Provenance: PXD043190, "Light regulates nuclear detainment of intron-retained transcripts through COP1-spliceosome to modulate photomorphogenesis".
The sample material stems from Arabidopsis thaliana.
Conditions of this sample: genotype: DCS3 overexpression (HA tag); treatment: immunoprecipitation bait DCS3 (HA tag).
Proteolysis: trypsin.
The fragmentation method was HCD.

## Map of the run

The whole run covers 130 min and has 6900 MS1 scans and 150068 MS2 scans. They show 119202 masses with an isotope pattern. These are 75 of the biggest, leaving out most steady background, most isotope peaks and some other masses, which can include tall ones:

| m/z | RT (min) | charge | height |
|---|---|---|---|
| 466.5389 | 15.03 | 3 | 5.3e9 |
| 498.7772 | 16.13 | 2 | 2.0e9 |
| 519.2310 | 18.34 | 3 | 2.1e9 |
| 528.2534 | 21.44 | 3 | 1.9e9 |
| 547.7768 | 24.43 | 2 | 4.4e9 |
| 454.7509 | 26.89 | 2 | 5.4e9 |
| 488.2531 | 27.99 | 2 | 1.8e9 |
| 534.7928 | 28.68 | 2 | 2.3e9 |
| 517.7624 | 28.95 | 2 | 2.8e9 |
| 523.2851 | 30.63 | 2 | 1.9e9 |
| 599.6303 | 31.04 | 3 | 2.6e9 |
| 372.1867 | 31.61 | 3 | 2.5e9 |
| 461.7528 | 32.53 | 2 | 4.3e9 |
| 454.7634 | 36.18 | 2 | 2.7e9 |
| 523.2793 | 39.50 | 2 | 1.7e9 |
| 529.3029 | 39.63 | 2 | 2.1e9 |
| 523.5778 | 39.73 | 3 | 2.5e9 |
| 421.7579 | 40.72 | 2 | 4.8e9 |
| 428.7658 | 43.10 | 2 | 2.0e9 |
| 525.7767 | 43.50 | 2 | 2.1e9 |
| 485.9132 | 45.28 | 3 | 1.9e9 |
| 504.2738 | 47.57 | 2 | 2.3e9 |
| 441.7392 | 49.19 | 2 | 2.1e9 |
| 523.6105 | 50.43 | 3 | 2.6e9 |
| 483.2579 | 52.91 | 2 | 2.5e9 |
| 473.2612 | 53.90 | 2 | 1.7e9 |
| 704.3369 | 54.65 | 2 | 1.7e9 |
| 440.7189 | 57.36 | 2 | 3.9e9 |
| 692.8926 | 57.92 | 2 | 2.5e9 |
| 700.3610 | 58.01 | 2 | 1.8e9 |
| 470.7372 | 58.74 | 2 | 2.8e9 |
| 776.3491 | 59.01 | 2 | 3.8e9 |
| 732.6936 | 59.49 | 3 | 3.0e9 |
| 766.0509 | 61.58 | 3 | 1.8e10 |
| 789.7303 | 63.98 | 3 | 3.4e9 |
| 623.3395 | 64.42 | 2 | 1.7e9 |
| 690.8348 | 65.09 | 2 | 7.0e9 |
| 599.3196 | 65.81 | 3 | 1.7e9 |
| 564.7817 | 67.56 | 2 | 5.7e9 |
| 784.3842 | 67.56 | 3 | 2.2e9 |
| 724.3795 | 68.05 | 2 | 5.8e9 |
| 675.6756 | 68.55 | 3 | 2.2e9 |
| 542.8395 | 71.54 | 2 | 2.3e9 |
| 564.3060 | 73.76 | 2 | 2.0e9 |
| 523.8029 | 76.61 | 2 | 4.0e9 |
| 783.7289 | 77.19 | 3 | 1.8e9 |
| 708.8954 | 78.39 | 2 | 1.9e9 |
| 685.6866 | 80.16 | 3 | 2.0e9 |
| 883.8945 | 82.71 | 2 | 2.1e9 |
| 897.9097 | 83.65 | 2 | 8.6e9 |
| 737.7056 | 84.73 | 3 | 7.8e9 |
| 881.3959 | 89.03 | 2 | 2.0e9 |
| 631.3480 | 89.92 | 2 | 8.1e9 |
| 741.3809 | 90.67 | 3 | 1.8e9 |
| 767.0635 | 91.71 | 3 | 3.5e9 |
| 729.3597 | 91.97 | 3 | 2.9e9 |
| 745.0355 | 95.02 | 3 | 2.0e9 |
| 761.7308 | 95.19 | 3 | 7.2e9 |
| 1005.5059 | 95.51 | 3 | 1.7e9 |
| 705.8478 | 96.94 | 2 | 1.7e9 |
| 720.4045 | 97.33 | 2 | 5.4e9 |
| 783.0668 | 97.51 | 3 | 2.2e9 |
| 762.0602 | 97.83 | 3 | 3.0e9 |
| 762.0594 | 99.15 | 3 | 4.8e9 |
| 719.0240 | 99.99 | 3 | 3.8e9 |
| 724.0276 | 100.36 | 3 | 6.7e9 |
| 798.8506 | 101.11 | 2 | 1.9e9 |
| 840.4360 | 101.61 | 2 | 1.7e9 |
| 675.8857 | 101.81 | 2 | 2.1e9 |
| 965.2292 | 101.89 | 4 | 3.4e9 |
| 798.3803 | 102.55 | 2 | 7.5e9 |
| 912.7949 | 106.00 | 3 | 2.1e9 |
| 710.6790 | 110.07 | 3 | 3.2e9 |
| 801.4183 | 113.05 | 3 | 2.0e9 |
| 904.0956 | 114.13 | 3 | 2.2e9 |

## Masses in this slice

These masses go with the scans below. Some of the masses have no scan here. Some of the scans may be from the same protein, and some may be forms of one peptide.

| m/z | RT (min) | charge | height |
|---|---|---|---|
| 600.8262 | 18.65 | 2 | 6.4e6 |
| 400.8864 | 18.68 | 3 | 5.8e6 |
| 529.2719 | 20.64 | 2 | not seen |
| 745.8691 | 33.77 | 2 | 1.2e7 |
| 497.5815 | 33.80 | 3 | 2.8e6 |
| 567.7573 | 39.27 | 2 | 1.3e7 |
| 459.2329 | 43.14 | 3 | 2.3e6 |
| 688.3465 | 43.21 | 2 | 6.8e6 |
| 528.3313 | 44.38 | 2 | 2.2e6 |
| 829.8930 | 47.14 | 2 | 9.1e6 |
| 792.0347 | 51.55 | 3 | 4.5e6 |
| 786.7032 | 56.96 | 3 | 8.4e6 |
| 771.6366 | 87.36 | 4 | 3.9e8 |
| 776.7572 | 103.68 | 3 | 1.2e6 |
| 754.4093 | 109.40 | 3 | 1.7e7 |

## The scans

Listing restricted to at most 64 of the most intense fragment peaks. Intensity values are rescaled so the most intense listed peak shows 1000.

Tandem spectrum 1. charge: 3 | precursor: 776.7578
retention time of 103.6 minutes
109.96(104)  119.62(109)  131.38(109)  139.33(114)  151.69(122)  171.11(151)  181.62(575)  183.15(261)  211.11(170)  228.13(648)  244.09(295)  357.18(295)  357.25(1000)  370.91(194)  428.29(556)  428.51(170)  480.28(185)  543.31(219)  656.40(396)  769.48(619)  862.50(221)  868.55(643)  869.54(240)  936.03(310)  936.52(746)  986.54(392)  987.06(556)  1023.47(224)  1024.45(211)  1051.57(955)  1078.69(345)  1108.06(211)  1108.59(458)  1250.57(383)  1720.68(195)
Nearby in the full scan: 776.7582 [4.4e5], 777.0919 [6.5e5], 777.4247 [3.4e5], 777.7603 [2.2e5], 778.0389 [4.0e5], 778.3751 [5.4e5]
Explained peaks:
- 211.11: b2-NH3
- 228.13: b2
- 244.09: internal NE
- 357.18: b3
- 357.25: y3
- 428.29: y4
- 543.31: y5
- 656.40: y6
- 769.48: y7
- 862.50: y16^2+
- 868.55: y8
- 936.03: y17^2+
- 986.54: y18^2+
- 1078.69: y10
- 1250.57: b11
Match: INETFGRPGYDPIVLIDAPLK (99%)
From: Alpha,alpha-trehalose-phosphate synthase [UDP-forming] 6 (TPS6, Q94AH8)

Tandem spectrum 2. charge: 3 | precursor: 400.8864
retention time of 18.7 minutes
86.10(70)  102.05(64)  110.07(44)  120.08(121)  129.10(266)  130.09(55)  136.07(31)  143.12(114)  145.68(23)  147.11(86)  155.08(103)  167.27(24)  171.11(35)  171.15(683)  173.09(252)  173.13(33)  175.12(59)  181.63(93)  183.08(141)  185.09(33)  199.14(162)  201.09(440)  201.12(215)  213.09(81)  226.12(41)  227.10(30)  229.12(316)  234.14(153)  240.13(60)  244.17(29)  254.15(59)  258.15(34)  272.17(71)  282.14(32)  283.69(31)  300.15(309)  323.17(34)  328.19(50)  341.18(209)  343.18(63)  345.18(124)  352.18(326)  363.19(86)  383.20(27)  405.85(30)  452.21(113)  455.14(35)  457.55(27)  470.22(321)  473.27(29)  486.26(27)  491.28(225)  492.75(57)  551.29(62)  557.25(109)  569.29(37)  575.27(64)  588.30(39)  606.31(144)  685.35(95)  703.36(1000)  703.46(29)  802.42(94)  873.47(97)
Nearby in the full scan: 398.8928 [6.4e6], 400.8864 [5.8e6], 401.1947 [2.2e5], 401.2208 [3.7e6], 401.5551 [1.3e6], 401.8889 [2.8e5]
Explained peaks:
- 102.05: immonium E
- 129.10: y1-H2O
- 130.09: y1-NH3
- 143.12: internal AV-CO
- 147.11: y1
- 171.11: internal AV
- 171.15: a2
- 173.09: y3-H2O^2+
- 183.08: internal EA-H2O
- 185.09: internal PD-CO
- 199.14: b2
- 201.09: internal EA
- 201.12: internal VE-CO
- 213.09: internal PD
- 229.12: internal VE
- 234.14: y2
- 240.13: internal KE-H2O
- 258.15: internal KE
- 282.14: internal VEA-H2O
- 300.15: internal VEA
- 328.19: b3
- 341.18: internal PDK
- 343.18: y6-H2O^2+
- 345.18: y3-H2O
- 352.18: y6^2+
- 363.19: y3
- 470.22: internal PDKE
- 473.27: y4-H2O
- 491.28: y4
- 492.75: y9-H2O^2+
- 551.29: y10^2+
- 557.25: internal PDKES
- 588.30: y5-H2O
- 606.31: y5
- 685.35: y6-H2O
- 703.36: y6
- 802.42: y7
- 873.47: y8
Match: VVEAVPDKESK (99%)
From: Rhodanese-like domain-containing protein 10 (STR10, Q9SR92)

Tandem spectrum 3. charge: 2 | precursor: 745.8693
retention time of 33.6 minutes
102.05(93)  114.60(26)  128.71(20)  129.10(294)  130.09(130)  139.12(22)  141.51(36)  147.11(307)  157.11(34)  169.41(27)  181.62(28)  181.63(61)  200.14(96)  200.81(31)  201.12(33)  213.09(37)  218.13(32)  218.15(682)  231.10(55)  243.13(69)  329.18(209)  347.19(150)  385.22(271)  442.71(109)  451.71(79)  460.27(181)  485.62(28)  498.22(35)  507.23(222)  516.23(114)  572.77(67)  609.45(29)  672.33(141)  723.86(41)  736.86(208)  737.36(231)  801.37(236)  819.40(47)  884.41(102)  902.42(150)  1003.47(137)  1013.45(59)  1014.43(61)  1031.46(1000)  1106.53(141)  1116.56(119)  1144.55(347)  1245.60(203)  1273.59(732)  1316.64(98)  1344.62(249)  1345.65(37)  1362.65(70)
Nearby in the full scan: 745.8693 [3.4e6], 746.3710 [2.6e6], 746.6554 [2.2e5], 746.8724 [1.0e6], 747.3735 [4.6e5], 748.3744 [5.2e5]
Explained peaks:
- 102.05: immonium E
- 129.10: y1-H2O
- 130.09: y1-NH3
- 147.11: y1
- 200.14: y2-H2O
- 201.12: y2-NH3
- 213.09: internal ET-H2O
- 218.15: y2
- 231.10: internal ET
- 243.13: internal EL
- 329.18: y3-H2O
- 347.19: y3
- 385.22: b3
- 442.71: b8-H2O^2+
- 451.71: b8^2+
- 460.27: y4
- 507.23: b9-H2O^2+
- 516.23: b9^2+
- 572.77: b10^2+
- 672.33: b6
- 736.86: precursor-H2O^2+
- 737.36: precursor-NH3^2+
- 801.37: b7
- 819.40: y7
- 884.41: b8-H2O
- 902.42: b8
- 1003.47: a9
- 1013.45: b9-H2O
- 1014.43: b9-NH3
- 1031.46: b9
- 1106.53: y10
- 1144.55: b10
- 1245.60: a11
- 1273.59: b11
- 1316.64: a12
- 1344.62: b12
Match: RLDTGEETELEAK (99%)
From: NADPH-dependent thioredoxin reductase 3 (NTRC, O22229)

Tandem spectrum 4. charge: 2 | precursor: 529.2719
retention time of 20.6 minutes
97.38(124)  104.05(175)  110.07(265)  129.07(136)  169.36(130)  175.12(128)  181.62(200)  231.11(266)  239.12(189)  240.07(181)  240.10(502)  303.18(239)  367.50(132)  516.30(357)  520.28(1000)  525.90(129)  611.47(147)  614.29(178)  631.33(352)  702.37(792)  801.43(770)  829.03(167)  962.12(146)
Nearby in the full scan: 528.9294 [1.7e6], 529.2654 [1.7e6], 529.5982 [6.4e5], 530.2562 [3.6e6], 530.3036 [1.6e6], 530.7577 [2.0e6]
Explained peaks:
- 175.12: y1
- 239.12: b2-H2O
- 240.10: b2-NH3
- 516.30: y4
- 520.28: precursor-H2O^2+
- 631.33: y5
- 702.37: y6
- 801.43: y7
Match: QQVADNLNR (99%)
From: At1g06060 (At1g06060, Q9LNE1)

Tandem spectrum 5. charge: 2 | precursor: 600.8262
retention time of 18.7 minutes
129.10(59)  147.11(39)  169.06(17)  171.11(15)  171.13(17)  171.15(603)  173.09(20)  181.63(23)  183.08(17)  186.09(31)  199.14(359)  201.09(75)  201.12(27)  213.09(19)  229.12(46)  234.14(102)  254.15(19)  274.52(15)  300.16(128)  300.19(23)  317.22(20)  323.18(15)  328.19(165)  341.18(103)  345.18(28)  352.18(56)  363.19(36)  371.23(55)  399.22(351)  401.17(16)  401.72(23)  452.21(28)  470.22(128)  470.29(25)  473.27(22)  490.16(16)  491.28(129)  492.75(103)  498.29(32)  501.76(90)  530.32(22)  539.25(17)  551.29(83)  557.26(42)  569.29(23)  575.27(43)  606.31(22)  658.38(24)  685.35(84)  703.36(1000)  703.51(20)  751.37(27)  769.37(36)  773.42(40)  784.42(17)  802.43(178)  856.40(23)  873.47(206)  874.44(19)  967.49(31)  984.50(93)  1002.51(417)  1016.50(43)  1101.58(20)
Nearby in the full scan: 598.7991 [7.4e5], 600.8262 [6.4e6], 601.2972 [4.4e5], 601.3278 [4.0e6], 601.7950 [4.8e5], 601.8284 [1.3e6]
The same neutral mass as scan 2, in a different charge state and at about the same time. The peaks in common include scan 2's y3, y4, y5, y6, y6^2+, y7, y8 and y10^2+.
Explained peaks:
- 129.10: y1-H2O
- 147.11: y1
- 171.11: internal AV
- 171.15: a2
- 173.09: internal EA-CO
- 183.08: internal EA-H2O
- 199.14: b2
- 201.09: internal EA
- 201.12: internal VE-CO
- 213.09: internal PD
- 229.12: internal VE
- 234.14: y2
- 300.16: internal VEA
- 300.19: a3
- 328.19: b3
- 341.18: internal PDK
- 345.18: y3-H2O
- 352.18: y6^2+
- 363.19: y3
- 371.23: a4
- 399.22: b4
- 401.72: y7^2+
- 470.22: internal PDKE
- 470.29: a5
- 473.27: y4-H2O
- 491.28: y4
- 492.75: y9-H2O^2+
- 498.29: b5
- 501.76: y9^2+
- 551.29: y10^2+
- 557.26: internal PDKES
- 606.31: y5
- 685.35: y6-H2O
- 703.36: y6
- 784.42: y7-H2O
- 802.43: y7
- 873.47: y8
- 984.50: y9-H2O
- 1002.51: y9
- 1101.58: y10
Match: VVEAVPDKESK (99%)
From: Rhodanese-like domain-containing protein 10 (STR10, Q9SR92)

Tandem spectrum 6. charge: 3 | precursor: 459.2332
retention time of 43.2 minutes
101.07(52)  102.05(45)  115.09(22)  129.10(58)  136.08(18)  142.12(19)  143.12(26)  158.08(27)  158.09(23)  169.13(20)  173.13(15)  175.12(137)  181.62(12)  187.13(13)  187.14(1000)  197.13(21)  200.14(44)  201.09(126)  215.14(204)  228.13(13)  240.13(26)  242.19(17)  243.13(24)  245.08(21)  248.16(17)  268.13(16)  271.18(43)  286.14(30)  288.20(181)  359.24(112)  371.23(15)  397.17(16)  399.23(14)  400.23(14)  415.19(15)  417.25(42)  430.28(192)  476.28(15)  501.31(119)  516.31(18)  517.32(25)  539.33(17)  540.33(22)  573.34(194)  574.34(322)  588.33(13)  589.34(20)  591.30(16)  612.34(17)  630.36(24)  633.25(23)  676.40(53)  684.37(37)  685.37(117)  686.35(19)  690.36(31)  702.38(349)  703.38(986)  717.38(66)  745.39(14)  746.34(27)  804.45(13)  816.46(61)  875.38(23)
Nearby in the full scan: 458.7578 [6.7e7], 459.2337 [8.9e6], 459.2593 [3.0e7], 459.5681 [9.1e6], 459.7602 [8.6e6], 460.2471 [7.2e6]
Explained peaks:
- 102.05: immonium E
- 158.09: y1-NH3
- 175.12: y1
- 242.19: b2
- 271.18: y2-NH3
- 288.20: y2
- 359.24: y3
- 371.23: b3
- 430.28: y4
- 501.31: y5
- 612.34: y6-H2O
- 630.36: y6
- 745.39: y7
- 746.34: b6
- 875.38: b7
Match: LKEMEDEAAALR (99%)
From: Polyadenylate-binding protein 2 (PABN2, Q9FJN9)

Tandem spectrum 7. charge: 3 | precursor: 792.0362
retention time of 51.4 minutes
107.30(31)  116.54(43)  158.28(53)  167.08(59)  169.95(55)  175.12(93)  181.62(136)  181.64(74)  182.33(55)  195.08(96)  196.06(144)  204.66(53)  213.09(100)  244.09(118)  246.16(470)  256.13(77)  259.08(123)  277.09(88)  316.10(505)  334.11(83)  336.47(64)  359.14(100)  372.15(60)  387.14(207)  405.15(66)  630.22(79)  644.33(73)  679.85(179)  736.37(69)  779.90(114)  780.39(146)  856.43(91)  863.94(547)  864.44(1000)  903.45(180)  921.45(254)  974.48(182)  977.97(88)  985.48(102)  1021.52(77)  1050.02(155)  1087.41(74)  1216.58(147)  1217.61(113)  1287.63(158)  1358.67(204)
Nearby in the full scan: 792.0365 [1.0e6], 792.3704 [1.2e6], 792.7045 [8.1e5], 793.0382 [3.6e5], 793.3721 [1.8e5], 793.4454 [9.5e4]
Explained peaks:
- 175.12: y1
- 213.09: b2-CH4SO
- 244.09: internal QD
- 246.16: y2
- 256.13: internal PAS
- 259.08: b2-H2O
- 277.09: b2
- 316.10: b3-H2O
- 334.11: b3
- 372.15: internal GAQD
- 387.14: b4-H2O
- 630.22: b6-H2O
- 644.33: y12^2+
- 679.85: y13^2+
- 736.37: y14^2+
- 779.90: y15^2+
- 780.39: y15^2+ 13C
- 863.94: y17^2+
- 864.44: y17^2+ 13C
- 903.45: y8
- 921.45: y18^2+
- 974.48: y9
- 985.48: y19^2+
- 1216.58: y11
- 1287.63: y12
- 1358.67: y13
Match: EM[+15.9949]GAQDPASIAANQAGKEEVDAR (99%)
From: Polyadenylate-binding protein 2 (PABN2, Q9FJN9)

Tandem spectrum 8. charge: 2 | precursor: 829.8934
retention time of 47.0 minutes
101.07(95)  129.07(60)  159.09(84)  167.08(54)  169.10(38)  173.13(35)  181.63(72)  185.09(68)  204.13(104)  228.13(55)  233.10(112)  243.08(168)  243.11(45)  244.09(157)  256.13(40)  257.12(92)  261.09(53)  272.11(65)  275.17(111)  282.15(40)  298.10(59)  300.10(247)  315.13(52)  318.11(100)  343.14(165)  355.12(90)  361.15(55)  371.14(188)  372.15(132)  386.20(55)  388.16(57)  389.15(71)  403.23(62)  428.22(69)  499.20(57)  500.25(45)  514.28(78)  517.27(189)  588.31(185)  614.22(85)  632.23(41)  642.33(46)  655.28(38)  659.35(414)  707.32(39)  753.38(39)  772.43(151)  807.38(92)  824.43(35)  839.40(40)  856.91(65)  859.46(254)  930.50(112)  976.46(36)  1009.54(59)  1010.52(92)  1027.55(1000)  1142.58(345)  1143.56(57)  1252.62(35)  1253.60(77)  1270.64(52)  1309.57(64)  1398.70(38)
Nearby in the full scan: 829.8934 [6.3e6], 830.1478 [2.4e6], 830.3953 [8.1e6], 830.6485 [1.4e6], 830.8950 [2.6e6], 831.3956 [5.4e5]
Explained peaks:
- 101.07: immonium Q
- 129.07: internal GA
- 169.10: internal PA
- 204.13: y2
- 233.10: a2
- 243.08: b2-H2O
- 243.11: internal NQ
- 244.09: internal QD
- 256.13: internal PAS
- 257.12: internal GAQ
- 261.09: b2
- 275.17: y3
- 300.10: b3-H2O
- 315.13: internal AQD
- 318.11: b3
- 361.15: a4
- 371.14: b4-H2O
- 372.15: internal GAQD
- 386.20: y4-NH3
- 388.16: internal MGAQ
- 389.15: b4
- 403.23: y4
- 499.20: b5-H2O
- 500.25: y5-NH3
- 514.28: y11^2+
- 517.27: y5
- 588.31: y6
- 614.22: b6-H2O
- 632.23: b6
- 659.35: y7
- 772.43: y8
- 859.46: y9
- 930.50: y10
- 1009.54: y11-H2O
- 1010.52: y11-NH3
- 1027.55: y11
- 1142.58: y12
- 1252.62: y13-H2O
- 1253.60: y13-NH3
- 1270.64: y13
- 1398.70: y15
Match: EMGAQDPASIAANQAGK (99%)
From: Polyadenylate-binding protein 2 (PABN2, Q9FJN9)

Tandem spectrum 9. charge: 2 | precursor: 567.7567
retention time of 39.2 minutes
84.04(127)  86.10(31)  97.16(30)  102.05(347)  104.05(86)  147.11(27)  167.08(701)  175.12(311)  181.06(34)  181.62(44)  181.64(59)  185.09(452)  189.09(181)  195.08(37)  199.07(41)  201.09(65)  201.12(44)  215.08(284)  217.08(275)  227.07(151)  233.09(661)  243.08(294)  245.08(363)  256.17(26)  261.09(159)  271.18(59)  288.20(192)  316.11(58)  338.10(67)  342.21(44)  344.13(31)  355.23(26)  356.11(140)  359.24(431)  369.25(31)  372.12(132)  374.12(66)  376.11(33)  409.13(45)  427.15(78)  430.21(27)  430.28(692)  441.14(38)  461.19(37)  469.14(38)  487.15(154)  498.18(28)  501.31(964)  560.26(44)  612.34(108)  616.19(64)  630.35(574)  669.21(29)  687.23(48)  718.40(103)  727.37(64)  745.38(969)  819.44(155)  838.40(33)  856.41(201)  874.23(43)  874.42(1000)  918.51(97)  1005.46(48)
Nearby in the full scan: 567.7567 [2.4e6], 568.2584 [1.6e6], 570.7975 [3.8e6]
Against scan 6, the neutral mass is about 241.18 Da lighter. Recurring here: that scan's y1, y2, y3, y4, y5, y6 and y7.
Explained peaks:
- 84.04: immonium E-H2O
- 86.10: immonium L/I
- 102.05: a1
- 104.05: immonium M
- 175.12: y1
- 201.09: internal EA
- 217.08: internal ED-CO
- 227.07: internal ED-H2O
- 233.09: a2
- 243.08: b2-H2O
- 245.08: internal ED
- 256.17: internal AAL
- 261.09: b2
- 271.18: y2-NH3
- 288.20: y2
- 316.11: internal DEA
- 342.21: y3-NH3
- 356.11: internal EDE-H2O
- 359.24: y3
- 372.12: b3-H2O
- 374.12: internal EDE
- 376.11: internal MED
- 430.28: y4
- 487.15: b4-H2O
- 501.31: y5
- 612.34: y6-H2O
- 616.19: b5-H2O
- 630.35: y6
- 687.23: b6-H2O
- 727.37: y7-H2O
- 745.38: y7
- 856.41: y8-H2O
- 874.42: y8
- 1005.46: y9
Match: EMEDEAAALR (99%)
From: Polyadenylate-binding protein 2 (PABN2, Q9FJN9)

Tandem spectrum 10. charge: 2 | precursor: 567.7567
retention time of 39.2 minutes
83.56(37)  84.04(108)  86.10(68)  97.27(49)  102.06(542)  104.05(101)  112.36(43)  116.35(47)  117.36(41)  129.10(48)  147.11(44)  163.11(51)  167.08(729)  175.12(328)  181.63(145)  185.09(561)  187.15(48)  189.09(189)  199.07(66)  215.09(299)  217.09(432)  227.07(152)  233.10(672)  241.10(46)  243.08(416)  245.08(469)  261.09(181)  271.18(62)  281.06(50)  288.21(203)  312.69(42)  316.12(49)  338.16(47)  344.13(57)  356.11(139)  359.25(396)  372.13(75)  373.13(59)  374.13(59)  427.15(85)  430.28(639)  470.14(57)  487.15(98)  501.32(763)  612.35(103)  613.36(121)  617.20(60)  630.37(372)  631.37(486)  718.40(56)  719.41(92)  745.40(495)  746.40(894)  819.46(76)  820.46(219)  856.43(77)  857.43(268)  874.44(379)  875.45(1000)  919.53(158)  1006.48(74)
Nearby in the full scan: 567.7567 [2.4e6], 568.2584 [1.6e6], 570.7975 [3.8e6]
The same precursor as scan 9 and at about the same time. Recurring here: scan 9's y1, y2, y3, y4, y5, y6, y7 and y8.
Explained peaks:
- 84.04: immonium E-H2O
- 86.10: immonium L/I
- 102.06: a1
- 104.05: immonium M
- 175.12: y1
- 217.09: internal ED-CO
- 227.07: internal ED-H2O
- 233.10: a2
- 243.08: b2-H2O
- 245.08: internal ED
- 261.09: b2
- 271.18: y2-NH3
- 288.21: y2
- 356.11: internal EDE-H2O
- 359.25: y3
- 372.13: b3-H2O
- 374.13: internal EDE
- 430.28: y4
- 501.32: y5
- 612.35: y6-H2O
- 630.37: y6
- 745.40: y7
- 856.43: y8-H2O
- 874.44: y8
Match: EMEDEAAALR (99%)
From: Polyadenylate-binding protein 2 (PABN2, Q9FJN9)

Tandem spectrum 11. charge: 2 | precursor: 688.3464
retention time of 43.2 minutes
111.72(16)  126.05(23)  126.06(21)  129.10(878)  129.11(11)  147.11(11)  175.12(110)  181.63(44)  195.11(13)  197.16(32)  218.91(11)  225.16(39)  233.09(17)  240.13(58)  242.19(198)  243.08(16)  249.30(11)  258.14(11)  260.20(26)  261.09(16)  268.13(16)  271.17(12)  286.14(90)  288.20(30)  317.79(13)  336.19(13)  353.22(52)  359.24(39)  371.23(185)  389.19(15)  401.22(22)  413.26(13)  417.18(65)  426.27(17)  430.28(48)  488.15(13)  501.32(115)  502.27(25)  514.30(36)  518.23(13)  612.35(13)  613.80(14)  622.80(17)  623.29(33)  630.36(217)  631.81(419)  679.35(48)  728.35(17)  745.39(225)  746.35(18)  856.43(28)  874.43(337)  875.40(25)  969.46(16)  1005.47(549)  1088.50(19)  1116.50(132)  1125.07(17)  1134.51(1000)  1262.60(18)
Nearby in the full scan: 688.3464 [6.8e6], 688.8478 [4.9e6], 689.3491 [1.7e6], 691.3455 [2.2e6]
Same neutral mass as scan 6, at another charge and at about the same time. Shared peaks include scan 6's b3, y1, y2, y3, y4, y5, y6 and y7.
Explained peaks:
- 175.12: y1
- 225.16: b2-NH3
- 233.09: internal EM-CO
- 240.13: internal KE-H2O
- 242.19: b2
- 243.08: internal EM-H2O
- 258.14: internal KE
- 261.09: internal EM
- 271.17: y2-NH3
- 288.20: y2
- 353.22: b3-H2O
- 359.24: y3
- 371.23: b3
- 389.19: internal KEM
- 430.28: y4
- 501.32: y5
- 502.27: b4
- 518.23: internal KEME
- 612.35: y6-H2O
- 622.80: y11-H2O^2+
- 623.29: y11-NH3^2+
- 630.36: y6
- 631.81: y11^2+
- 679.35: precursor-H2O^2+
- 728.35: y7-NH3
- 745.39: y7
- 874.43: y8
- 1005.47: y9
- 1088.50: b10
- 1116.50: y10-H2O
- 1134.51: y10
- 1262.60: y11
Match: LKEMEDEAAALR (99%)
From: Polyadenylate-binding protein 2 (PABN2, Q9FJN9)

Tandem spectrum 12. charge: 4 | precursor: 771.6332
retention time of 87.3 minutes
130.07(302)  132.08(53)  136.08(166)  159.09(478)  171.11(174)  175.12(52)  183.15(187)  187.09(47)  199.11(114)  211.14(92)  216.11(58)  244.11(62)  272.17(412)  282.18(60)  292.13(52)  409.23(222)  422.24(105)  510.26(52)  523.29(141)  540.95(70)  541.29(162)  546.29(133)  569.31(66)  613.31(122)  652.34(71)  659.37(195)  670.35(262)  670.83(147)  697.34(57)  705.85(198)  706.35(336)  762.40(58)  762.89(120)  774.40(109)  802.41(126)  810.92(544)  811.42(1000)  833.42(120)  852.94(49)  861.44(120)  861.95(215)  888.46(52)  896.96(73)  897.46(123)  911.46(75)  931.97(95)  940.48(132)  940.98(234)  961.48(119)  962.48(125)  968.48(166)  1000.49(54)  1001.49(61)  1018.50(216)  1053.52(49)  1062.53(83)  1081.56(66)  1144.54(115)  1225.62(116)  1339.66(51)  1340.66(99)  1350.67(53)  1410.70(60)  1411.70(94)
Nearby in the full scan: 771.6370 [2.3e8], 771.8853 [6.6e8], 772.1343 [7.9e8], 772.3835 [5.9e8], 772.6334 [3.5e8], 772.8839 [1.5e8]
Explained peaks: none made
Match: unidentified

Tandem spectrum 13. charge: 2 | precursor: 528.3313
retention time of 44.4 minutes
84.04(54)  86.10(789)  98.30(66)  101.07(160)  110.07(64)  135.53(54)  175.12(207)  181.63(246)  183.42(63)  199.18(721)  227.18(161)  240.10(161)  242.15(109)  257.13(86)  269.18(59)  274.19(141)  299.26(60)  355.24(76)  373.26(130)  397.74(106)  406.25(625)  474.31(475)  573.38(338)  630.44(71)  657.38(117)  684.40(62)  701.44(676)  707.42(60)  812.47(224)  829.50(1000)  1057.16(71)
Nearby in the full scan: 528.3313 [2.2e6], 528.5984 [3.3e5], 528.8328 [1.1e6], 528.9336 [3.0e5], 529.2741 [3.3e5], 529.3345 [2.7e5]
Explained peaks:
- 84.04: immonium Q-NH3
- 86.10: immonium L/I
- 101.07: immonium Q
- 175.12: y1
- 199.18: a2
- 227.18: b2
- 242.15: internal IQ
- 274.19: y2
- 355.24: b3
- 373.26: y3
- 406.25: y7-H2O^2+
- 474.31: y4
- 573.38: y5
- 701.44: y6
- 812.47: y7-NH3
- 829.50: y7
Match: IIQQVTVVR (99%)
From: At1g06060 (At1g06060, Q9LNE1)

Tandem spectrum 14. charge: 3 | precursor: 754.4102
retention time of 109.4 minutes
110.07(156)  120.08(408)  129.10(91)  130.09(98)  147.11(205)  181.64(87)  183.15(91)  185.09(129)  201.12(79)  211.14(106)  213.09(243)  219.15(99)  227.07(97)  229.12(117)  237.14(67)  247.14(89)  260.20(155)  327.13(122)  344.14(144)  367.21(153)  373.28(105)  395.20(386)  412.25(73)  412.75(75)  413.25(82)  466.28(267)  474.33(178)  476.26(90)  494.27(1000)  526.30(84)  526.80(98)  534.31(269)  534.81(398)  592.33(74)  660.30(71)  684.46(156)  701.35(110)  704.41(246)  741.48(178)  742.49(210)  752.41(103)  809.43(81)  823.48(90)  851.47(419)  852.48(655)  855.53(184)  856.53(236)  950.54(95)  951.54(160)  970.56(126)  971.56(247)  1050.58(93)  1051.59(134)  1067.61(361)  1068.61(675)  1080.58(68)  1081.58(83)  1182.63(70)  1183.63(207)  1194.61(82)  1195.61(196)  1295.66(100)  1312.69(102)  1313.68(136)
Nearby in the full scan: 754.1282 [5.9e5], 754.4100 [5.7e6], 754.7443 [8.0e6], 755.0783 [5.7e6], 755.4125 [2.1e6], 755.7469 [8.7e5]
Explained peaks:
- 110.07: immonium H
- 120.08: immonium F
- 129.10: y1-H2O
- 130.09: y1-NH3
- 147.11: y1
- 183.15: internal PL-CO
- 185.09: internal DP-CO
- 201.12: internal SL
- 211.14: internal PL
- 213.09: internal DP
- 219.15: internal FV-CO
- 229.12: internal VE
- 237.14: internal HV
- 247.14: internal FV
- 260.20: y2
- 327.13: internal PDN
- 344.14: internal VED
- 367.21: a4
- 373.28: y3
- 395.20: b4
- 466.28: a5
- 474.33: y4
- 476.26: b5-H2O
- 494.27: b5
- 534.31: y10^2+
- 684.46: y6
- 704.41: b7
- 741.48: y7
- 823.48: a8
- 851.47: b8
- 855.53: y8
- 950.54: b9
- 970.56: y9
- 1050.58: y10-NH3
- 1067.61: y10
- 1182.63: y11
- 1194.61: b11
Match: GSLHVPLFVEDPDNGPITLLK (99%)
From: Rhodanese-like domain-containing protein 10 (STR10, Q9SR92)

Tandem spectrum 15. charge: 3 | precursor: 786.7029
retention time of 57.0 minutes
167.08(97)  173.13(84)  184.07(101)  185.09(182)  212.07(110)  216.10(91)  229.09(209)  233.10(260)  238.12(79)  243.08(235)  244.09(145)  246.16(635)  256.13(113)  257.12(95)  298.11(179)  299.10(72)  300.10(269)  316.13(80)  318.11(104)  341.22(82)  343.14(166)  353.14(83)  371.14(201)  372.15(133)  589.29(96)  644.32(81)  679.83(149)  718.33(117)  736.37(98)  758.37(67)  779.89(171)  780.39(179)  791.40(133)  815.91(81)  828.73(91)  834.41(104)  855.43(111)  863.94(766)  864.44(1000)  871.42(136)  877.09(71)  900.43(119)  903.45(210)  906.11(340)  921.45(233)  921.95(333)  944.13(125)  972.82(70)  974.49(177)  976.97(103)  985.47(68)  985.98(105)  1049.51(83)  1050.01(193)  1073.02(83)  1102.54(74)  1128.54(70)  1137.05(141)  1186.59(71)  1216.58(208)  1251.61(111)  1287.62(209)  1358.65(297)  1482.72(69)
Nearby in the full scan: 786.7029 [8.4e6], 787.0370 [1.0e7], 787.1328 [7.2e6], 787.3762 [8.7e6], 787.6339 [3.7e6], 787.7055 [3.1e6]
Relative to scan 7, the neutral mass is about 16.00 Da lighter. Recurring here: that scan's y12^2+, y13, y13^2+, y14^2+, y15^2+, y17^2+, y18^2+ and y19^2+. Shifted by that mass: scan 7's b3 to 318.11.
Explained peaks:
- 216.10: internal QD-CO
- 233.10: a2
- 238.12: internal PAS-H2O
- 243.08: b2-H2O
- 244.09: internal QD
- 246.16: y2
- 256.13: internal PAS
- 257.12: internal GAQ
- 300.10: b3-H2O
- 318.11: b3
- 371.14: b4-H2O
- 372.15: internal GAQD
- 589.29: y5
- 644.32: y12^2+
- 679.83: y13^2+
- 718.33: y6
- 736.37: y14^2+
- 779.89: y15^2+
- 780.39: y15^2+ 13C
- 855.43: y17-NH3^2+
- 863.94: y17^2+
- 864.44: y17^2+ 13C
- 903.45: y8
- 921.45: y18^2+
- 921.95: y18^2+ 13C
- 974.49: y9
- 976.97: y19-NH3^2+
- 985.47: y19^2+
- 985.98: y19^2+ 13C
- 1049.51: y21^2+
- 1050.01: y21^2+ 13C
- 1102.54: y10
- 1216.58: y11
- 1287.62: y12
- 1358.65: y13
Match: EMGAQDPASIAANQAGKEEVDAR (99%)
From: Polyadenylate-binding protein 2 (PABN2, Q9FJN9)

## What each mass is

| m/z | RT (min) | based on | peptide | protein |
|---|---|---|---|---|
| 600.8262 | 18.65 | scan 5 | VVEAVPDKESK | STR10 |
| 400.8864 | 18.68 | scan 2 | VVEAVPDKESK | STR10 |
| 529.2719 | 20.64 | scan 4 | QQVADNLNR | At1g06060 (Q9LNE1) |
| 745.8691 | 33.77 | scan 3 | RLDTGEETELEAK | NTRC |
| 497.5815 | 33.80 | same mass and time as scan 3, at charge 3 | RLDTGEETELEAK | NTRC |
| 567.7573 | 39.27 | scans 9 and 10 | EMEDEAAALR | PABN2 |
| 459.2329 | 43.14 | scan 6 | LKEMEDEAAALR | PABN2 |
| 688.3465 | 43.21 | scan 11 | LKEMEDEAAALR | PABN2 |
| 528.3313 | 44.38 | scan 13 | IIQQVTVVR | At1g06060 (Q9LNE1) |
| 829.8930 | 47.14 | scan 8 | EMGAQDPASIAANQAGK | PABN2 |
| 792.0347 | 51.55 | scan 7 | EM[+15.9949]GAQDPASIAANQAGKEEVDAR | PABN2 |
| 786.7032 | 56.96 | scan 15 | EMGAQDPASIAANQAGKEEVDAR | PABN2 |
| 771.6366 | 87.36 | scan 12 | unknown | - |
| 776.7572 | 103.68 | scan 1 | INETFGRPGYDPIVLIDAPLK | TPS6 |
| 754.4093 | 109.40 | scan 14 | GSLHVPLFVEDPDNGPITLLK | STR10 |

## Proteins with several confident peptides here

- Scans 2, 5 and 14: 2 peptides of Rhodanese-like domain-containing protein 10 (STR10, Q9SR92). These scans cover residues 80-100 and 127-137 of its 214 residues.
- Scans 4 and 13: 2 peptides of At1g06060 (At1g06060, Q9LNE1). These scans cover residues 157-165 and 182-190 of its 213 residues.
- Scans 6, 7, 8, 9, 10, 11 and 15: 4 peptides of Polyadenylate-binding protein 2 (PABN2, Q9FJN9). These scans cover residues 50-61 and 70-92 of its 220 residues.